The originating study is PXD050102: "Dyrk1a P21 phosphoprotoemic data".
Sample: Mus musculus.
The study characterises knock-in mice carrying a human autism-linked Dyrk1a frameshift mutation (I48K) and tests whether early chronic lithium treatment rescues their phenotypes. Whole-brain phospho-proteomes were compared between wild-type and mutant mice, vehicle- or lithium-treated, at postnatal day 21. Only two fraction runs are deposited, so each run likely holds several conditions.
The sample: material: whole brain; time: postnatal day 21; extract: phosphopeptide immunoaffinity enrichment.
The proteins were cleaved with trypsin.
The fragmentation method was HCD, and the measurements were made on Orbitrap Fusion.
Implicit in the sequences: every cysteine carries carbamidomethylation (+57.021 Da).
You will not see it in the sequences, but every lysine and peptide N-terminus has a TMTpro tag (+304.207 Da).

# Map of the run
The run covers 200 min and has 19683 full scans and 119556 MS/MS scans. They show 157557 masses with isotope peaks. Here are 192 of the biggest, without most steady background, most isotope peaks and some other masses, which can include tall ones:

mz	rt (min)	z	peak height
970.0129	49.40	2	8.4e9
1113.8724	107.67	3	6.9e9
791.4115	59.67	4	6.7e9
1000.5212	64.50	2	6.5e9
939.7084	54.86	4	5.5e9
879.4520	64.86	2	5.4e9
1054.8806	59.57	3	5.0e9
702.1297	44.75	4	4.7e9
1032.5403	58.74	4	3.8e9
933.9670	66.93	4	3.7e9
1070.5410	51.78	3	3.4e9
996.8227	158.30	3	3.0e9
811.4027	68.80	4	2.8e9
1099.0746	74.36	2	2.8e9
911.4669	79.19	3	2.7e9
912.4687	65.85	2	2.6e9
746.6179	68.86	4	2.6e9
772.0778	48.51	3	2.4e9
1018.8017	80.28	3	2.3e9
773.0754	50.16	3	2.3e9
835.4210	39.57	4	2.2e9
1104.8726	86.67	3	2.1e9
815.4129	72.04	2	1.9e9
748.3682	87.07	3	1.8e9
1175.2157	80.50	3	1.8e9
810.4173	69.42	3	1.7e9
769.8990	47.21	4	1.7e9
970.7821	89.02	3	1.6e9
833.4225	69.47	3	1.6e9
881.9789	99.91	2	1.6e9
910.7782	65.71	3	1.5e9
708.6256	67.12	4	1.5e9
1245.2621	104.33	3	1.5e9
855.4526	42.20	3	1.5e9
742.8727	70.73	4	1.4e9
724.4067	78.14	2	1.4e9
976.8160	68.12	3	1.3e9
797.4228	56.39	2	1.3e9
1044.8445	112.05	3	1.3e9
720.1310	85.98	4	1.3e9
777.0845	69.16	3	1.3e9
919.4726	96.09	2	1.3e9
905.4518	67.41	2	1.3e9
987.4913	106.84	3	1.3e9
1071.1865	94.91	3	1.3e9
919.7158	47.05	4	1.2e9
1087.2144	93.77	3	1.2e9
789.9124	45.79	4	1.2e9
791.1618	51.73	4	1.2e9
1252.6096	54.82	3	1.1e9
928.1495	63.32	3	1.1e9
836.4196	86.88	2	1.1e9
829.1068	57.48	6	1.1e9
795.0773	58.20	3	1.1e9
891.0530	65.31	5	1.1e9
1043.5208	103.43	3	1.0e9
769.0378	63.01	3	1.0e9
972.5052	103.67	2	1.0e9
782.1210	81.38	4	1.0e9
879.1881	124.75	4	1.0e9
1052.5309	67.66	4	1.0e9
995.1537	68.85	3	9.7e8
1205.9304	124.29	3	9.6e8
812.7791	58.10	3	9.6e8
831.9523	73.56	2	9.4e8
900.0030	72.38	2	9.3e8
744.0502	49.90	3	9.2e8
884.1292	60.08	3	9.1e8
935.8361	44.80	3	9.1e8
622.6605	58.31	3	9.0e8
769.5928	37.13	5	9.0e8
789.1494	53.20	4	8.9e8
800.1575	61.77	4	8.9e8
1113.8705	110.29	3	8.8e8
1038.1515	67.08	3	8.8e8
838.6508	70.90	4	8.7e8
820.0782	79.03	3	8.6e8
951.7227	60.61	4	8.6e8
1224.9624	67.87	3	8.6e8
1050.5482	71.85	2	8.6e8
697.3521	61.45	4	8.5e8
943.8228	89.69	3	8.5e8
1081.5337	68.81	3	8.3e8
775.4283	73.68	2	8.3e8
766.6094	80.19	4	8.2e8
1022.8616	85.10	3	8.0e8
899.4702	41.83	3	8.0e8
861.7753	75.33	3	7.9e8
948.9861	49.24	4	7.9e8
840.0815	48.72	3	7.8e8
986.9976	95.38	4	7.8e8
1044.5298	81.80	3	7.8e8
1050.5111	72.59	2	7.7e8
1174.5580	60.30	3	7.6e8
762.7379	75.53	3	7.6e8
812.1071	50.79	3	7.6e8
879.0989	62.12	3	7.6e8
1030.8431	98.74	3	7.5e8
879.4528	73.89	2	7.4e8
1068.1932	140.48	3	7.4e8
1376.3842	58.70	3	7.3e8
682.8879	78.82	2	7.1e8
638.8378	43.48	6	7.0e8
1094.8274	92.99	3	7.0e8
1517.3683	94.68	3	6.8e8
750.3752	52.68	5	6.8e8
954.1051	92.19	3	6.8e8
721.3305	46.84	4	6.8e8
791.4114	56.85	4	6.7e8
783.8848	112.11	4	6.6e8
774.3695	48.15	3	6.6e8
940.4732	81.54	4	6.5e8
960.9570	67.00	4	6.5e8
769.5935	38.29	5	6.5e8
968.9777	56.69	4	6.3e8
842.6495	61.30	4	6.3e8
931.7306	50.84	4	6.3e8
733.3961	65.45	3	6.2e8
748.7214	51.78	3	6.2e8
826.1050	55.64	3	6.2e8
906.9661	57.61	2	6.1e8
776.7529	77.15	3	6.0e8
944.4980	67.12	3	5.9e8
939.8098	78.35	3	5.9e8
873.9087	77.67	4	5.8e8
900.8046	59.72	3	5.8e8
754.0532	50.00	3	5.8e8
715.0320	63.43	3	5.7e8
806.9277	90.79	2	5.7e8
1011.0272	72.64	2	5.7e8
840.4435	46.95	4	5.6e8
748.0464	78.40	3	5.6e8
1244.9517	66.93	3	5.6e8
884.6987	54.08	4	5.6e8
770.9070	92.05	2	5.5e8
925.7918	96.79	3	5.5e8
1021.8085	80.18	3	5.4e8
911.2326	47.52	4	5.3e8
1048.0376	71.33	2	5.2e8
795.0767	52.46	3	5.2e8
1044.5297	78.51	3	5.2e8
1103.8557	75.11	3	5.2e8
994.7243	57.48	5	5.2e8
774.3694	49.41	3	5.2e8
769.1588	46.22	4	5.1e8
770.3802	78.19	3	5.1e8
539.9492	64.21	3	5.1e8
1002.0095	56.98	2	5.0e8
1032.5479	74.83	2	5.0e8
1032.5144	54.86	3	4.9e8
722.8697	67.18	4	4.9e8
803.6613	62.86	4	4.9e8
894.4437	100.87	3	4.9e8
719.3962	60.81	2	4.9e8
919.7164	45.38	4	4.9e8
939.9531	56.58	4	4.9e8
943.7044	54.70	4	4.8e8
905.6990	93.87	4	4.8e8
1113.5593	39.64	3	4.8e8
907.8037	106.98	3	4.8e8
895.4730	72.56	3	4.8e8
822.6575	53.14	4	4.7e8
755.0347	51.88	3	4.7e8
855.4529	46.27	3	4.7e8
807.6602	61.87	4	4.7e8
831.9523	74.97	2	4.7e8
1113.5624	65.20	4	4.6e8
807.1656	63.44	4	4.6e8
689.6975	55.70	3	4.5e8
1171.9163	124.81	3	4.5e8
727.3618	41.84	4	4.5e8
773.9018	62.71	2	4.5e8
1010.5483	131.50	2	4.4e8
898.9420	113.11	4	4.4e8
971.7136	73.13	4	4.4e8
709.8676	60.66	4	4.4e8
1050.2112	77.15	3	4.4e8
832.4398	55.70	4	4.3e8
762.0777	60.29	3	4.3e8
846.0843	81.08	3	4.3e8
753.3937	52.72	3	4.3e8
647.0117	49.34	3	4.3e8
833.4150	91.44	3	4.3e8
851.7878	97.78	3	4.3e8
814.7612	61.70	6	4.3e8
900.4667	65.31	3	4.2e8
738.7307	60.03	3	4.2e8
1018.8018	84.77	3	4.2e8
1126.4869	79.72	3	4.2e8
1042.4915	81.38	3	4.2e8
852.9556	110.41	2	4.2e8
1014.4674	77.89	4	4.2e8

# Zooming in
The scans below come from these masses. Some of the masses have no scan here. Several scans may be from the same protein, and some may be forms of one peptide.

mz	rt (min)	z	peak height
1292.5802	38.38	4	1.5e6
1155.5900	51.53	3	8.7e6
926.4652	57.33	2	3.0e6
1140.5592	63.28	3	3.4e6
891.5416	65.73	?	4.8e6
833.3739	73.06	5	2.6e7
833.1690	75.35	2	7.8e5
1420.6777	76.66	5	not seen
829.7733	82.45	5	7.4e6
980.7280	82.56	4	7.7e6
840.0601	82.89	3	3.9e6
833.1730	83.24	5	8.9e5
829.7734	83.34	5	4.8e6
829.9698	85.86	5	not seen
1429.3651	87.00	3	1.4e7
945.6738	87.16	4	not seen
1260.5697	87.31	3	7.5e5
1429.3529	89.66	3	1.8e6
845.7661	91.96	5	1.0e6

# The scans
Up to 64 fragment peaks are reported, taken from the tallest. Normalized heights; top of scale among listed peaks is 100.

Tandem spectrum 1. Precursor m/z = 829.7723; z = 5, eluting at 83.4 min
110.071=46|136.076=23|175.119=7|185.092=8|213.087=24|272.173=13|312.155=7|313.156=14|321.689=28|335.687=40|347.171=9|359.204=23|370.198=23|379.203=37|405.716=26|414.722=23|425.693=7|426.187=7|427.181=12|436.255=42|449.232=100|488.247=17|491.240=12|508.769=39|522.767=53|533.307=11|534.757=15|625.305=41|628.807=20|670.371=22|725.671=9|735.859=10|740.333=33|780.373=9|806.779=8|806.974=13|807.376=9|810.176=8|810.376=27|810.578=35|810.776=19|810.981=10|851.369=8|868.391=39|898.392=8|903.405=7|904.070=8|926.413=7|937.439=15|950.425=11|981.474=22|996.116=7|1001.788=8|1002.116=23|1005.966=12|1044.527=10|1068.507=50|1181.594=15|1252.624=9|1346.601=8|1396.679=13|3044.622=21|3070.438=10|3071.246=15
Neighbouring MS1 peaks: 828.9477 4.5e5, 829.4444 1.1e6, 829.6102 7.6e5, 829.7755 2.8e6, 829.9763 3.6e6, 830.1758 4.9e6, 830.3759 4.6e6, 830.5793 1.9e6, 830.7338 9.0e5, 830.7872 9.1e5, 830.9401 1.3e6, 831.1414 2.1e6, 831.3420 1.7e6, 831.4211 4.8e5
Interpreted peaks: Imm-H at 110.07, Imm-Y at 136.08, y1 at 175.12, int. SP at 185.09, int. PD at 213.09, y2 at 272.17, int. PDV at 312.16, y5(2+) at 313.16, b3(2+) at 335.69, y3 at 359.20, b4-18(2+) at 370.20, b4(2+) at 379.20, b5-18(2+) at 405.72, b5(2+) at 414.72, y7-18(2+) at 425.69, y7-17(2+) at 426.19, int. PDVD at 427.18, b1 at 436.26, b6-98(2+) at 449.23, y4 at 488.25, y8(2+) at 491.24, b7-98(2+) at 522.77, b2 at 533.31, y9(2+) at 534.76, y5 at 625.31, b9-98(2+) at 628.81, b3 at 670.37, b11-98(2+) at 735.86, y6 at 740.33, y14(2+) at 780.37, precursor-98(5+) at 810.18, precursor-98(5+) isotope at 810.38, precursor-98(5+) 2nd isotope at 810.58, precursor-98(5+) 3rd isotope at 810.78, y7-17 at 851.37, y7 at 868.39, y17(2+) at 937.44, y8 at 981.47, y27(3+) at 1001.79, y27(3+) isotope at 1002.12, y18(2+) at 1005.97, b7-98 at 1044.53, y9 at 1068.51, y10 at 1181.59, y11 at 1252.62, y24(2+) at 1346.60, y13 at 1396.68
Call: MPHSAS[+79.9663]FPDVDTTSNYHAQDYGSALSLQDHESPR
Probability: 0.55
Runners-up: MPHS[+79.9663]ASFPDVDTTSNYHAQDYGSALSLQDHESPR 0.45
From: Sorbin and SH3 domain-containing protein 2 (Sorbs2, Q3UTJ2)

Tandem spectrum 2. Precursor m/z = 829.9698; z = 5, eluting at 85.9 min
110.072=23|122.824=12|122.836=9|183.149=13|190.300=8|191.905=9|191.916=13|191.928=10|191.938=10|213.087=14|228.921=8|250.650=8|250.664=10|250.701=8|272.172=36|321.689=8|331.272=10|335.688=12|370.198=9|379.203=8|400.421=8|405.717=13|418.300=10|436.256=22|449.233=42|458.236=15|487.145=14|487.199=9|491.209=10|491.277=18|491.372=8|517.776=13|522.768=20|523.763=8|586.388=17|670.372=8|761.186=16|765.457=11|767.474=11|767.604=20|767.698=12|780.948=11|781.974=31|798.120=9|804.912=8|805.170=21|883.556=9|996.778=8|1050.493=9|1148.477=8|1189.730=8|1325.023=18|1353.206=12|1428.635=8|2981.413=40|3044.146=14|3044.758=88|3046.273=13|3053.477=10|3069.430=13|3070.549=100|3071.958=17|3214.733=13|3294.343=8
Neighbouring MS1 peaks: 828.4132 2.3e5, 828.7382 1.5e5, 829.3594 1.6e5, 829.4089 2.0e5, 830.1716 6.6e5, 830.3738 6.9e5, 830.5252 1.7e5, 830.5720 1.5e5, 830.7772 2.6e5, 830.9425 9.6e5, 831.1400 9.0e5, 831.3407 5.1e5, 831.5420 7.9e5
Interpreted peaks: Imm-H at 110.07, y2 at 272.17, b3(2+) at 335.69, b4-18(2+) at 370.20, b4(2+) at 379.20, b5-18(2+) at 405.72, b1 at 436.26, b6-18(2+) at 449.23, b6(2+) at 458.24, b7-18(2+) at 522.77, b3 at 670.37, y9-98 at 1050.49, y9 at 1148.48
Call: MPHSASFPDVDTTSNYHAQDYGSALSLQDHES[+79.9663]PR via the M+1 peak
Probability: 0.50
Runners-up: MPHS[+79.9663]ASFPDVDTTSNYHAQDYGSALSLQDHESPR via the M+1 peak 0.10; other 0.40
From: Sorbin and SH3 domain-containing protein 2 (Sorbs2, Q3UTJ2), if the peptide is right

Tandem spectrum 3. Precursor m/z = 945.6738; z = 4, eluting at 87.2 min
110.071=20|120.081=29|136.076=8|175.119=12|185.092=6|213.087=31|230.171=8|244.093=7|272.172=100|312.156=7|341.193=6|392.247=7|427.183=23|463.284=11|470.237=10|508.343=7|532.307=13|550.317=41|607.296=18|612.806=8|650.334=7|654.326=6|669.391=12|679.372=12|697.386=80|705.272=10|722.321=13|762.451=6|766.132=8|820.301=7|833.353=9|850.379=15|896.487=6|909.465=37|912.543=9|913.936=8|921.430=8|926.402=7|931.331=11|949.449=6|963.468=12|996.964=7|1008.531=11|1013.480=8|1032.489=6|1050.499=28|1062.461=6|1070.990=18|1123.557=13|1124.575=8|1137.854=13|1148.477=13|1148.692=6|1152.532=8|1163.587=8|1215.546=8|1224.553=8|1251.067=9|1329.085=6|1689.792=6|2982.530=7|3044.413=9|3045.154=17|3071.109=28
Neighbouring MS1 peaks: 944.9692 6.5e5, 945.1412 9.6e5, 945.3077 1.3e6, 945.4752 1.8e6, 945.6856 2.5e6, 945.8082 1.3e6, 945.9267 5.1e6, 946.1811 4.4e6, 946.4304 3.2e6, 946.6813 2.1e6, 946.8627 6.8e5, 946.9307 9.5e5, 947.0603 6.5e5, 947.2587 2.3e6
Interpreted peaks: Imm-H at 110.07, Imm-F at 120.08, Imm-Y at 136.08, y1 at 175.12, int. PD-28 at 185.09, int. PD at 213.09, int. QD at 244.09, y2 at 272.17, int. PDV at 312.16, y3-98 at 341.19, b1 at 392.25, int. PDVD at 427.18, b2 at 463.28, y4-98 at 470.24, b3-18 at 532.31, b3 at 550.32, y5-98 at 607.30, a4 at 669.39, b4-18 at 679.37, b4 at 697.39, y5 at 705.27, y6-98 at 722.32, y6 at 820.30, y7-98 at 850.38, b6 at 909.47, b14(2+) at 913.94, y7-17 at 931.33, b15(2+) at 949.45, y8-98 at 963.47, y18-98(2+) at 996.96, b7 at 1008.53, b16(2+) at 1013.48, y9-98 at 1050.50, b17(2+) at 1070.99, b8 at 1123.56, y9 at 1148.48, b18(2+) at 1152.53, y10-98 at 1163.59, b20-18(2+) at 1215.55, b20(2+) at 1224.55, b21-18(2+) at 1251.07, b13 at 1689.79
Call: SASFPDVDTTSNYHAQDYGSALSLQDHES[+79.9663]PR
Probability: 0.99
Runners-up: none found
From: Sorbin and SH3 domain-containing protein 2 (Sorbs2, Q3UTJ2)

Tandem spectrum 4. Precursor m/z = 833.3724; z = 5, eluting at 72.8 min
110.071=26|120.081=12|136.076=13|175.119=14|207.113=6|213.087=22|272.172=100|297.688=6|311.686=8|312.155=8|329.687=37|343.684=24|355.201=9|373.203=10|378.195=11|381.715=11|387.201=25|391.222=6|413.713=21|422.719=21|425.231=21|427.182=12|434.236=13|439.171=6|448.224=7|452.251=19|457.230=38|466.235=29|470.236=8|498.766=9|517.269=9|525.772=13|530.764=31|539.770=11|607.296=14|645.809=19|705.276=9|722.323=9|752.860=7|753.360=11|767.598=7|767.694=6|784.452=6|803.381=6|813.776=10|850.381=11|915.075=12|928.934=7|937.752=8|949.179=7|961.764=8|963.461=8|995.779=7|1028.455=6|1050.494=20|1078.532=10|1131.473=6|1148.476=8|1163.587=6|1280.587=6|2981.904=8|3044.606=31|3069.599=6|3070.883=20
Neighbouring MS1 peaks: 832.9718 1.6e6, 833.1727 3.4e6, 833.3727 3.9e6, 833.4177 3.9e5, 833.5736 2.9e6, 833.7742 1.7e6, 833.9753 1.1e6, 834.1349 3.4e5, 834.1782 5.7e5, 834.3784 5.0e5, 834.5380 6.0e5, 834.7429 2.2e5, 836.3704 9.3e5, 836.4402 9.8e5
Interpreted peaks: Imm-H at 110.07, Imm-F at 120.08, Imm-Y at 136.08, y1 at 175.12, int. PD at 213.09, y2 at 272.17, int. PDV at 312.16, b3(2+) at 343.68, b4-18(2+) at 378.20, b4(2+) at 387.20, b5-18(2+) at 413.71, b5(2+) at 422.72, int. PDVD at 427.18, y3 at 439.17, b1 at 452.25, b6-18(2+) at 457.23, b6(2+) at 466.24, y4-98 at 470.24, b7-18(2+) at 530.76, b7(2+) at 539.77, y5-98 at 607.30, b9(2+) at 645.81, y5 at 705.28, y6-98 at 722.32, b11(2+) at 752.86, b11(2+) isotope at 753.36, b12(2+) at 803.38, y7-98 at 850.38, y8-98 at 963.46, y9-98 at 1050.49, b7 at 1078.53, y9 at 1148.48, y10-98 at 1163.59
Call: M[+15.9949]PHSASFPDVDTTSNYHAQDYGSALSLQDHES[+79.9663]PR via the M+2 peak
Probability: 0.50
Runners-up: M[+15.9949]PHSASFPDVDTTSN[+0.9840]YHAQDYGSALSLQDHES[+79.9663]PR via the M+1 peak 0.25; M[+15.9949]PHSASFPDVDTTSNYHAQ[+0.9840]DYGSALSLQDHES[+79.9663]PR via the M+1 peak 0.20
From: Sorbin and SH3 domain-containing protein 2 (Sorbs2, Q3UTJ2)

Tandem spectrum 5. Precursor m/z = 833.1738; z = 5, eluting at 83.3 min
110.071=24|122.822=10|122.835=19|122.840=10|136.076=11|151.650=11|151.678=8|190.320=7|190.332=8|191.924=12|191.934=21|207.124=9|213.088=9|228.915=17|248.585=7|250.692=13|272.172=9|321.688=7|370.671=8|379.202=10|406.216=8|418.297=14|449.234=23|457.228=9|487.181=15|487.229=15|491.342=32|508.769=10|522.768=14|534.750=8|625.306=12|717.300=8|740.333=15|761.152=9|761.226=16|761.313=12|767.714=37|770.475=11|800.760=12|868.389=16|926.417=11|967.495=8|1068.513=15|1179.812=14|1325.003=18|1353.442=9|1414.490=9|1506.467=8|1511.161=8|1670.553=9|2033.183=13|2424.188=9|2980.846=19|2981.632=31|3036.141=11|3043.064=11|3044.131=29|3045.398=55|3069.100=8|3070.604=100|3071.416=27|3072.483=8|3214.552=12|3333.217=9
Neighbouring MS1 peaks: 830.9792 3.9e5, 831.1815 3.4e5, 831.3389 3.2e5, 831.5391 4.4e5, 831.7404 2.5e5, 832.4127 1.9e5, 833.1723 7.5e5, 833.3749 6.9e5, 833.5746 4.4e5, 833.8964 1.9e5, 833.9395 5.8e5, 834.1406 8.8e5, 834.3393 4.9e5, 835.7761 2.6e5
Interpreted peaks: Imm-H at 110.07, Imm-Y at 136.08, y2 at 272.17, y6(2+) at 370.67, b6-98(2+) at 457.23, y9(2+) at 534.75, y5 at 625.31, y6 at 740.33, y7 at 868.39, y9 at 1068.51
Call: M[+15.9949]PHS[+79.9663]ASFPDVDTTSNYHAQDYGSALSLQDHESPR via the M+1 peak
Probability: 0.30
Runners-up: M[+15.9949]PHSAS[+79.9663]FPDVDTTSNYHAQDYGSALSLQDHESPR via the M+1 peak 0.20; other 0.50
From: Sorbin and SH3 domain-containing protein 2 (Sorbs2, Q3UTJ2), if the peptide is right

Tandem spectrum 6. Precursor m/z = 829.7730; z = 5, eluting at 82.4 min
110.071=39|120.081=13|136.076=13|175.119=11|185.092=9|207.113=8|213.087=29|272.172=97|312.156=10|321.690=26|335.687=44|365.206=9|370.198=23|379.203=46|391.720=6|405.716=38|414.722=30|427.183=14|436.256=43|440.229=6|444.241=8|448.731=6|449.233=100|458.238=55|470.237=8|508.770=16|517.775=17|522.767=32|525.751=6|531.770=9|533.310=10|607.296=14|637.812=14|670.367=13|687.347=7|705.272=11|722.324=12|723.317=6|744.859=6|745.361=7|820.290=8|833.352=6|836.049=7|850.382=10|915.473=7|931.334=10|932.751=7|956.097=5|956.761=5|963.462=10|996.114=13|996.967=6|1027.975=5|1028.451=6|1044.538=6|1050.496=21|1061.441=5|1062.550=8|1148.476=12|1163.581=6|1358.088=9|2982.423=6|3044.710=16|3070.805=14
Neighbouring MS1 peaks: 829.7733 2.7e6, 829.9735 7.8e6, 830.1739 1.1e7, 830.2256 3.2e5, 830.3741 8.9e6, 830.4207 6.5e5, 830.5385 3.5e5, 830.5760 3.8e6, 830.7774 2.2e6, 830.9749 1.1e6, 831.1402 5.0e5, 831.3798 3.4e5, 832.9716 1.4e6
Against scan 3, this peptide measures about 365.16 Da heavier. Recurring here: that scan's y1, y2, y5 and y9. Shifted by that mass: that scan's b3 to 915.47 (b6 here).
Interpreted peaks: Imm-H at 110.07, Imm-F at 120.08, Imm-Y at 136.08, y1 at 175.12, int. PD-28 at 185.09, int. PD at 213.09, y2 at 272.17, int. PDV at 312.16, b3(2+) at 335.69, b4-18(2+) at 370.20, b4(2+) at 379.20, b5-18(2+) at 405.72, b5(2+) at 414.72, int. PDVD at 427.18, b1 at 436.26, b6-18(2+) at 449.23, b6(2+) at 458.24, y4-98 at 470.24, b7-18(2+) at 522.77, y9-98(2+) at 525.75, b7(2+) at 531.77, b2 at 533.31, y5-98 at 607.30, b9(2+) at 637.81, b3 at 670.37, b10(2+) at 687.35, y5 at 705.27, y6-98 at 722.32, y32(5+) at 723.32, b11(2+) at 744.86, b11(2+) isotope at 745.36, b20(3+) at 836.05, y7-98 at 850.38, b6 at 915.47, y7-17 at 931.33, y8-98 at 963.46, y18-98(2+) at 996.97, b16(2+) at 1027.98, y9-98 at 1050.50, y8 at 1061.44, y9 at 1148.48, y10-98 at 1163.58
Call: MPHSASFPDVDTTSNYHAQDYGSALSLQDHES[+79.9663]PR
Probability: 0.99
Runners-up: none found
From: Sorbin and SH3 domain-containing protein 2 (Sorbs2, Q3UTJ2)

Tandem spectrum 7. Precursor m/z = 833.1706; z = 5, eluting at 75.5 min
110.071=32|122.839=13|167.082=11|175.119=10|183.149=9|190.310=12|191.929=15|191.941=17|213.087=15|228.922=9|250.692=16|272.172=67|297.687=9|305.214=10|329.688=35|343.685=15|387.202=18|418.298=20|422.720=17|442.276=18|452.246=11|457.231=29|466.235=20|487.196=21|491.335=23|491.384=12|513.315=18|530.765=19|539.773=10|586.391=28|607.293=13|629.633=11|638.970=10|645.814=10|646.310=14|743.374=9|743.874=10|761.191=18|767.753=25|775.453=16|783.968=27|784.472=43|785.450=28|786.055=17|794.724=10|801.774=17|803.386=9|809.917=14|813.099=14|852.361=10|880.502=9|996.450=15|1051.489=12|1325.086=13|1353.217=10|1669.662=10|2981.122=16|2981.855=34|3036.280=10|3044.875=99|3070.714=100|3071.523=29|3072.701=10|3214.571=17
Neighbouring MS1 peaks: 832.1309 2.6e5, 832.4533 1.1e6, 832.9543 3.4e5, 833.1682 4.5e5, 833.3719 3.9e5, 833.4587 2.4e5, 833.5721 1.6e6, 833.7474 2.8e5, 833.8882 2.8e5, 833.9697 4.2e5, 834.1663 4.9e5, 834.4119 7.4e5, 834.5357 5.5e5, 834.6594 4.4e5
Interpreted peaks: Imm-H at 110.07, y1 at 175.12, y2 at 272.17, intact tag at 305.21, b3(2+) at 343.69, b4(2+) at 387.20, b5(2+) at 422.72, b1 at 452.25, b6-18(2+) at 457.23, b6(2+) at 466.24, b7-18(2+) at 530.77, b7(2+) at 539.77, y5-98 at 607.29, b9(2+) at 645.81, b9(2+) isotope at 646.31, b12(2+) at 803.39
Call: M[+15.9949]PHSASFPDVDTTSNYHAQDYGSALSLQDHES[+79.9663]PR via the M+1 peak
Probability: 0.35
Runners-up: M[+15.9949]PHSASFPDVDTTSNYHAQDYGSALSLQ[+0.9840]DHES[+79.9663]PR 0.35; M[+15.9949]PHSASFPDVDTTSN[+0.9840]YHAQDYGSALSLQDHES[+79.9663]PR 0.10; other 0.20
From: Sorbin and SH3 domain-containing protein 2 (Sorbs2, Q3UTJ2)

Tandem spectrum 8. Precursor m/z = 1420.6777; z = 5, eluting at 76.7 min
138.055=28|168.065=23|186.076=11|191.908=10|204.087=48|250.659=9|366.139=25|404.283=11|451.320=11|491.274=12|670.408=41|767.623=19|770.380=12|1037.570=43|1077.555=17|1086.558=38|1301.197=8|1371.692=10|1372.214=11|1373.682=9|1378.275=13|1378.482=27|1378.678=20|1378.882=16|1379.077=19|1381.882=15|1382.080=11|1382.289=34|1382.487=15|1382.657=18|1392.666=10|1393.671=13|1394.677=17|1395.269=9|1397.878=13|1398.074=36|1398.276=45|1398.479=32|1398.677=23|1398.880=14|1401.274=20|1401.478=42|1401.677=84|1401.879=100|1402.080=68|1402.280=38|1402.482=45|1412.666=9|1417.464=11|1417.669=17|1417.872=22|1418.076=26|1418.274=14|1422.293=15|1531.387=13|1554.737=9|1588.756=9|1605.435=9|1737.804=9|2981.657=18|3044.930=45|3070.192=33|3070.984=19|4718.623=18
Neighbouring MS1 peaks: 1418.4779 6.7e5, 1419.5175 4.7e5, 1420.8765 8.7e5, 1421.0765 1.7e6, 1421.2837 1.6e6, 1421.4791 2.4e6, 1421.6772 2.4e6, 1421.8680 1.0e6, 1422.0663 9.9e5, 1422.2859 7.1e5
Interpreted peaks: nothing assigned
Call: no confident match

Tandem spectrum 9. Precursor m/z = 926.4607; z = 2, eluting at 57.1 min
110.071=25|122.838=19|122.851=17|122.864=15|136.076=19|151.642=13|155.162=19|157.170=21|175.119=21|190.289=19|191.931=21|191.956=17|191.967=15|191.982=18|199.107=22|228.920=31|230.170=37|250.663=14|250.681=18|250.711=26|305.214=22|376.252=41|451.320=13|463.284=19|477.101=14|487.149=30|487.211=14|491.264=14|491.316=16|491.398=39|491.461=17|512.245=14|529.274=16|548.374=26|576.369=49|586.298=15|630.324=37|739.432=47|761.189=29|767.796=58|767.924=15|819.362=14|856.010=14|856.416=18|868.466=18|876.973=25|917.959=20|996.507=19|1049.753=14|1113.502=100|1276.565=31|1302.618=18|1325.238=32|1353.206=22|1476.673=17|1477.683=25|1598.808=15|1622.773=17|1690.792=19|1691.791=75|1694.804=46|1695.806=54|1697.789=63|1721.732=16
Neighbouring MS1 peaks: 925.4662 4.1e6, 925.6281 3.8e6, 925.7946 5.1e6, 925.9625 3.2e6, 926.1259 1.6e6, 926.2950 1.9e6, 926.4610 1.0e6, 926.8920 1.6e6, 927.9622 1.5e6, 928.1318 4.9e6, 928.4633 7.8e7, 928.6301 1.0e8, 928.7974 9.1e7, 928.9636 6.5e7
Interpreted peaks: Imm-Y at 136.08, y1 at 175.12, intact tag at 305.21, b1 at 376.25, b2 at 463.28, y4-17 at 512.25, y4 at 529.27, a3 at 548.37, b3 at 576.37, y5 at 630.32, b4 at 739.43, y7 at 856.42, precursor-17(2+) at 917.96, b6 at 996.51, y9 at 1113.50, y10 at 1276.57, y12 at 1476.67, y12 isotope at 1477.68
Call: ASLYPCPETPQER
Probability: 0.99
Runners-up: none found
From: V-type proton ATPase 116 kDa subunit a 1 (Atp6v0a1, Q9Z1G4)

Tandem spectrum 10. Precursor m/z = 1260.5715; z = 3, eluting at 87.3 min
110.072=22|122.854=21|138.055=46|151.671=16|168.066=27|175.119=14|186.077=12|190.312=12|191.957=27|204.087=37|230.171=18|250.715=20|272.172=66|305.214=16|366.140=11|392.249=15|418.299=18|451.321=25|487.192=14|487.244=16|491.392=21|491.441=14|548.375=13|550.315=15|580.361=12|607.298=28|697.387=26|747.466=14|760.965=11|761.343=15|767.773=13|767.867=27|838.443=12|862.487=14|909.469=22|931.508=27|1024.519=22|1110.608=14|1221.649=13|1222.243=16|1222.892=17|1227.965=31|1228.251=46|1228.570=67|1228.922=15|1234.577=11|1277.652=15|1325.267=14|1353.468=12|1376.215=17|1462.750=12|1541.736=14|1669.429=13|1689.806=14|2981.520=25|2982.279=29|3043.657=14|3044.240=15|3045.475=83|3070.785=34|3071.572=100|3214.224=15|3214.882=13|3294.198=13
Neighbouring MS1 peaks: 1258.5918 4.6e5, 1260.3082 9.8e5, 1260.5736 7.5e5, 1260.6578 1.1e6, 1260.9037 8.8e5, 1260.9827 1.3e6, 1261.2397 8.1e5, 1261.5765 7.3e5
The same neutral mass as scan 3, in a different charge state and at about the same time. The peaks in common include scan 3's b1, b3, b4, b6, b13, y1 and y2.
Interpreted peaks: Imm-H at 110.07, y1 at 175.12, y2 at 272.17, intact tag at 305.21, b1 at 392.25, b3 at 550.32, y5-98 at 607.30, b4 at 697.39, b6 at 909.47, y14-98 at 1541.74, b13 at 1689.81
Call: SASFPDVDTTSNYHAQDYGSALSLQDHES[+79.9663]PR
Probability: 0.90
Runners-up: none found
From: Sorbin and SH3 domain-containing protein 2 (Sorbs2, Q3UTJ2)

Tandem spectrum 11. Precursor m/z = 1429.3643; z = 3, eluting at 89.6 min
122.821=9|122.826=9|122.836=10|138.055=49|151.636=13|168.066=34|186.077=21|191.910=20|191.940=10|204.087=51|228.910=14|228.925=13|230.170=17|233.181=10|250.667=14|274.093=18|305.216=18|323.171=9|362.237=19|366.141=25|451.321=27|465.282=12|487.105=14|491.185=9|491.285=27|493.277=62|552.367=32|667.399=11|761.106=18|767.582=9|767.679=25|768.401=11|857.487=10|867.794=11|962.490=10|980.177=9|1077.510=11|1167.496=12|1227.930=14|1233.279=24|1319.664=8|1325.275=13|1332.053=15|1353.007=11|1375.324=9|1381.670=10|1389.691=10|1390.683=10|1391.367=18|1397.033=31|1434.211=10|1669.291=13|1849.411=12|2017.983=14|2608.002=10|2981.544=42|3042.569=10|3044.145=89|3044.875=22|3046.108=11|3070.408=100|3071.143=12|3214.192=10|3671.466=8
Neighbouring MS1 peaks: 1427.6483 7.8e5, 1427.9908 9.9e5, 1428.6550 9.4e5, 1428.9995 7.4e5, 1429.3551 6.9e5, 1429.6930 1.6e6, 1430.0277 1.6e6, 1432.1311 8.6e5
Interpreted peaks: intact tag at 305.22, b1 at 362.24, y1 at 451.32, a2 at 465.28, b2 at 493.28, y2 at 552.37, y3 at 667.40, b6 at 857.49, y20(2+) at 1381.67
Call: GMPPGLQGQS[+79.9663]VSSGSSEIKSDDEGDENLQDTK via the M+1 peak
Probability: 0.25
Runners-up: GMPPGLQGQSVS[+79.9663]SGSSEIKSDDEGDENLQDTK via the M+1 peak 0.15; other 0.60
From: Transcription factor 4 (Tcf4, Q60722), if the peptide is right

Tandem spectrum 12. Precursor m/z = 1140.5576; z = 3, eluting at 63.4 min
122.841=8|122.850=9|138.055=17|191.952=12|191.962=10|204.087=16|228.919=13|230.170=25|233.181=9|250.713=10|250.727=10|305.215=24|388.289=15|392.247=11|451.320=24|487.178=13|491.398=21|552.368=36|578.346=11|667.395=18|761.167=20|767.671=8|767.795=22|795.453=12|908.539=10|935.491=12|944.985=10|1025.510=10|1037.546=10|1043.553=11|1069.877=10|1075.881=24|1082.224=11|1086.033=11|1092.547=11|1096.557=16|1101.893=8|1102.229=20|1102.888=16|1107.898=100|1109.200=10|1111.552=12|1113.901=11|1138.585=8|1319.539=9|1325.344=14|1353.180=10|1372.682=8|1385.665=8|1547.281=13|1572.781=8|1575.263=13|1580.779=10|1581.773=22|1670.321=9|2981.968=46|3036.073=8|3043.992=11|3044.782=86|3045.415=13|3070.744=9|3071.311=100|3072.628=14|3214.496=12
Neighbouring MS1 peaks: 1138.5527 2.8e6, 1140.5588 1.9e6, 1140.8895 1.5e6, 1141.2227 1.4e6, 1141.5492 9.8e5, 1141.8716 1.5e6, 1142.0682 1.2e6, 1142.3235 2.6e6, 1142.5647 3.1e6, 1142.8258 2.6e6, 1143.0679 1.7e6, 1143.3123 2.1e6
Interpreted peaks: intact tag at 305.22, b1 at 392.25, y1 at 451.32, y2 at 552.37, b3 at 578.35, y3 at 667.40, y4 at 795.45, y5 at 908.54, b13-98(2+) at 935.49, b8 at 1025.51, b16-98(2+) at 1086.03, y14-98(2+) at 1092.55, precursor-98(3+) at 1107.90, b9 at 1138.59, y20-98(2+) at 1372.68, b21-98(2+) at 1385.67
Call: SVSSGSSEIKS[+79.9663]DDEGDENLQDTK
Probability: 0.98
Runners-up: none found
From: Transcription factor 4 (Tcf4, Q60722)

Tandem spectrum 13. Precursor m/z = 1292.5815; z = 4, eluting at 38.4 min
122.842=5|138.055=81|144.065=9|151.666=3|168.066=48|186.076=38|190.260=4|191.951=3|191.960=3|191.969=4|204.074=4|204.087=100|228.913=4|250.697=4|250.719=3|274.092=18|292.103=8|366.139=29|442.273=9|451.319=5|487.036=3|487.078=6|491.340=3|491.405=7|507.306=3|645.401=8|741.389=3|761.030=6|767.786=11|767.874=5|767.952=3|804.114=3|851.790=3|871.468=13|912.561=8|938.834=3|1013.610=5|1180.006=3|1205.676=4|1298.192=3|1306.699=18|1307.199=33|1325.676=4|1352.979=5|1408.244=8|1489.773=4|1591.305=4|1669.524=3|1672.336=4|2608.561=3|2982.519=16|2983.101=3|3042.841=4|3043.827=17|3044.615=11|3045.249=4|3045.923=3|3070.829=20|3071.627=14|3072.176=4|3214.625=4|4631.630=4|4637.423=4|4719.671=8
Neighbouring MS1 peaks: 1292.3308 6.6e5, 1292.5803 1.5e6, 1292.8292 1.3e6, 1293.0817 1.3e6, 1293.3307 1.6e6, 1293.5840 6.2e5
Interpreted peaks: oxonium HexNAc fragment at 138.06, oxonium HexNAc fragment at 144.07, oxonium HexNAc-2H2O at 168.07, oxonium HexNAc-H2O at 186.08, oxonium HexNAc at 204.09, oxonium NeuAc-H2O at 274.09, oxonium NeuAc at 292.10, oxonium HexHexNAc at 366.14, b1 at 442.27, y1 at 451.32, y7(2+) at 507.31, y3 at 645.40, b4 at 741.39, Y1(3+) at 871.47, y6 at 912.56, y7 at 1013.61, Y1(2+) at 1306.70, Y1(2+) isotope at 1307.20, Y2(2+) at 1408.24
Call: HPSDNNTNLVTPAVGHK with an N-glycan of about 2758 Da, composition not settled
Probability: 0.90
Runners-up: none found
From: Protein EVI2A (Evi2a, P20934)

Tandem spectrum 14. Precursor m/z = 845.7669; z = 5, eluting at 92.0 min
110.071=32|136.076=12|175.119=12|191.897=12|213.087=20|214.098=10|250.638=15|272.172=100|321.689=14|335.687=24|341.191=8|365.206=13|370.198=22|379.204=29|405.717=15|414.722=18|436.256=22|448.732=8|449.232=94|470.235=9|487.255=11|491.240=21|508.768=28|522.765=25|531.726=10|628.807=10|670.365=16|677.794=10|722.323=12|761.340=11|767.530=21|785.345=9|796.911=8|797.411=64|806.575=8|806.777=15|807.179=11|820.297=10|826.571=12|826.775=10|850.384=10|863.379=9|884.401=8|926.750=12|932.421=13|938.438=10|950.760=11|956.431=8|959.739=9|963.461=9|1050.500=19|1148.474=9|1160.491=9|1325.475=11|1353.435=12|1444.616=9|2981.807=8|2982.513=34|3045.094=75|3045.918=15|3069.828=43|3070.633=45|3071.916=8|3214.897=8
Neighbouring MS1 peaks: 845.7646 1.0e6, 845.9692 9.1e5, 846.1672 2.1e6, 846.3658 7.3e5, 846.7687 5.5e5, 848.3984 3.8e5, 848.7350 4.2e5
Compared with scan 6, the neutral mass is about 79.97 Da heavier. Recurring here: that scan's b1, b3, b3(2+), b4(2+), b5(2+), y1, y2 and y9. Shifted by that mass, divided by the ion's charge: that scan's b9(2+) to 677.79.
Interpreted peaks: Imm-H at 110.07, Imm-Y at 136.08, y1 at 175.12, int. PD at 213.09, y2 at 272.17, b3(2+) at 335.69, y3-98 at 341.19, b4-18(2+) at 370.20, b4(2+) at 379.20, b5-18(2+) at 405.72, b5(2+) at 414.72, b1 at 436.26, b6-98(2+) at 449.23, y4-98 at 470.24, b7-98(2+) at 522.77, b9-98(2+) at 628.81, b3 at 670.37, b9(2+) at 677.79, y6-98 at 722.32, y6 at 820.30, y7-98 at 850.38, y8-98 at 963.46, y9-98 at 1050.50, y9 at 1148.47
Call: MPHSAS[+79.9663]FPDVDTTSNYHAQDYGSALSLQDHES[+79.9663]PR
Probability: 0.65
Runners-up: MPHS[+79.9663]ASFPDVDTTSNYHAQDYGSALSLQDHES[+79.9663]PR 0.20
From: Sorbin and SH3 domain-containing protein 2 (Sorbs2, Q3UTJ2)

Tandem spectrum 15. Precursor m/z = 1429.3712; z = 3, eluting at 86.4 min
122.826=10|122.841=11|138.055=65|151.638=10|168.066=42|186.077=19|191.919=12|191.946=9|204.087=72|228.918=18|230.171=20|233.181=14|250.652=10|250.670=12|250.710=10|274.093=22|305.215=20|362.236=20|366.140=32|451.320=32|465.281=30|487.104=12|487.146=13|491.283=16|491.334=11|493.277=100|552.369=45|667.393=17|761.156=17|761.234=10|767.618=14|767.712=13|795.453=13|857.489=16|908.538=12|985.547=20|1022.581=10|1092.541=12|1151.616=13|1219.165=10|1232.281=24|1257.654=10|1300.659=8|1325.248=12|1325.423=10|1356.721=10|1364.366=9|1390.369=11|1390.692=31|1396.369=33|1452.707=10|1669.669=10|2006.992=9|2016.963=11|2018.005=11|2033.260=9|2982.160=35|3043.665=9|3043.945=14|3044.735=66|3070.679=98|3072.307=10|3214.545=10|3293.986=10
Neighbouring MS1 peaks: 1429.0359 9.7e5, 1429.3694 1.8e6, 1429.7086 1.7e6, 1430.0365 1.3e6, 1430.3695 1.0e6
Interpreted peaks: intact tag at 305.22, b1 at 362.24, y1 at 451.32, a2 at 465.28, b2 at 493.28, y2 at 552.37, y3 at 667.39, y4 at 795.45, b6 at 857.49, y5 at 908.54, b7 at 985.55, y6 at 1022.58, y14-98(2+) at 1092.54, y7 at 1151.62, b10 at 1257.65, b11 at 1356.72, precursor-98(3+) at 1396.37, y10 at 1452.71
Call: GMPPGLQGQSVSSGSSEIKS[+79.9663]DDEGDENLQDTK via the M+1 peak
Probability: 0.65
Runners-up: GMPPGLQGQSVSSGS[+79.9663]SEIKSDDEGDENLQDTK via the M+1 peak 0.10; GMPPGLQGQSVSSGSS[+79.9663]EIKSDDEGDENLQDTK via the M+1 peak 0.10; GMPPGLQGQSVSS[+79.9663]GSSEIKSDDEGDENLQDTK via the M+1 peak 0.05
From: Transcription factor 4 (Tcf4, Q60722)

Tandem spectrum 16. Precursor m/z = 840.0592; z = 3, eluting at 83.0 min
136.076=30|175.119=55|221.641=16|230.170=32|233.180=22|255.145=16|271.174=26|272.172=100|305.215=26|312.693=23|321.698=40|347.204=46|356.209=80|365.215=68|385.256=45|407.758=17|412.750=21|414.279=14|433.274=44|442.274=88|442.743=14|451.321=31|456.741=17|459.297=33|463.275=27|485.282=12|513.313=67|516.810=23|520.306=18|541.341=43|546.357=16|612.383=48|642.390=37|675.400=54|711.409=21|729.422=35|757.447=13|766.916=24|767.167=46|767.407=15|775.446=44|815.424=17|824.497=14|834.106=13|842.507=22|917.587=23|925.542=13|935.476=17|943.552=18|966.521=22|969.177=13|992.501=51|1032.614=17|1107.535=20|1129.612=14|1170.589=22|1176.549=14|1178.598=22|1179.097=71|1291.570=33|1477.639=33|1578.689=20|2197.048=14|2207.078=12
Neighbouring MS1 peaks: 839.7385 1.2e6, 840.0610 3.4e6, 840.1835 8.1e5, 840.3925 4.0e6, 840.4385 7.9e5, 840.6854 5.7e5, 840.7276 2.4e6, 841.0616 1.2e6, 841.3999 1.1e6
Interpreted peaks: Imm-Y at 136.08, y1 at 175.12, b1(2+) at 221.64, y2-17 at 255.15, b2(2+) at 271.17, y2 at 272.17, intact tag at 305.22, b3-18(2+) at 312.69, b3(2+) at 321.70, b4-18(2+) at 356.21, b4(2+) at 365.22, y3 at 385.26, b5-18(2+) at 412.75, a1 at 414.28, b1 at 442.27, b6-18(2+) at 463.28, y4 at 513.31, b2 at 541.34, y5 at 612.38, b3 at 642.39, b4-18 at 711.41, b4 at 729.42, y6 at 775.45, b5-18 at 824.50, b5 at 842.51, b6-18 at 925.54, y7 at 935.48, b6 at 943.55, y8 at 992.50, y9 at 1107.54, b8 at 1129.61, y10-98 at 1176.55, y11-98 at 1291.57, y13-98 at 1477.64, y14-98 at 1578.69
Call: HVTSLTGEDS[+79.9663]DGCYVQLPR
Probability: 0.99
Runners-up: none found
From: Gastrin/cholecystokinin type B receptor (Cckbr, P56481)

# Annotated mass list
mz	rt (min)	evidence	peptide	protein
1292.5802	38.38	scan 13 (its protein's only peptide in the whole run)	HPSDNNTNLVTPAVGHK, glycosylated (about 2758 Da of glycan, composition uncertain)	Evi2a (rests on one peptide)
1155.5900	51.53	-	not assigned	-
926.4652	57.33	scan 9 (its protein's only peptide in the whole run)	ASLYPCPETPQER	Atp6v0a1 (rests on one peptide)
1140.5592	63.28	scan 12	SVSSGSSEIKS[+79.9663]DDEGDENLQDTK	Tcf4
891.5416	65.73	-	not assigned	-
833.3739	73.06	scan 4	M[+15.9949]PHSASFPDVDTTSNYHAQDYGSALSLQDHES[+79.9663]PR via the M+2 peak (uncertain)	Sorbs2
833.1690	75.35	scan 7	M[+15.9949]PHSASFPDVDTTSNYHAQDYGSALSLQDHES[+79.9663]PR via the M+1 peak (uncertain)	Sorbs2
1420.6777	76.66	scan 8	not assigned	-
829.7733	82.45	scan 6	MPHSASFPDVDTTSNYHAQDYGSALSLQDHES[+79.9663]PR	Sorbs2
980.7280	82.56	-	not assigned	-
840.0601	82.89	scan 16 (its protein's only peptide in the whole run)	HVTSLTGEDS[+79.9663]DGCYVQLPR	Cckbr (rests on one peptide)
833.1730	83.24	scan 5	M[+15.9949]PHS[+79.9663]ASFPDVDTTSNYHAQDYGSALSLQDHESPR via the M+1 peak (only a guess)	Sorbs2, if the peptide is right
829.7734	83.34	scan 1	MPHSAS[+79.9663]FPDVDTTSNYHAQDYGSALSLQDHESPR (site uncertain)	Sorbs2
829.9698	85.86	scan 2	MPHSASFPDVDTTSNYHAQDYGSALSLQDHES[+79.9663]PR via the M+1 peak (only a guess)	Sorbs2, if the peptide is right
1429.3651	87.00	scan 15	GMPPGLQGQSVSSGSSEIKS[+79.9663]DDEGDENLQDTK via the M+1 peak (site uncertain)	Tcf4
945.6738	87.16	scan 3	SASFPDVDTTSNYHAQDYGSALSLQDHES[+79.9663]PR	Sorbs2
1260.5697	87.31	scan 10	SASFPDVDTTSNYHAQDYGSALSLQDHES[+79.9663]PR	Sorbs2
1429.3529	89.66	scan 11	GMPPGLQGQS[+79.9663]VSSGSSEIKSDDEGDENLQDTK via the M+1 peak (only a guess)	Tcf4, if the peptide is right
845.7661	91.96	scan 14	MPHSAS[+79.9663]FPDVDTTSNYHAQDYGSALSLQDHES[+79.9663]PR (site uncertain)	Sorbs2

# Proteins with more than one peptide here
- Scans 1, 3, 4, 6, 7, 10 and 14: 2 peptides of Sorbin and SH3 domain-containing protein 2 (Sorbs2, Q3UTJ2). These scans cover residues 887-920 of its 1180 residues. Scans 2 and 5 may belong here too.
- Scans 12 and 15: 2 peptides of Transcription factor 4 (Tcf4, Q60722). These scans cover residues 495-526 of its 670 residues. Scan 11 may belong here too.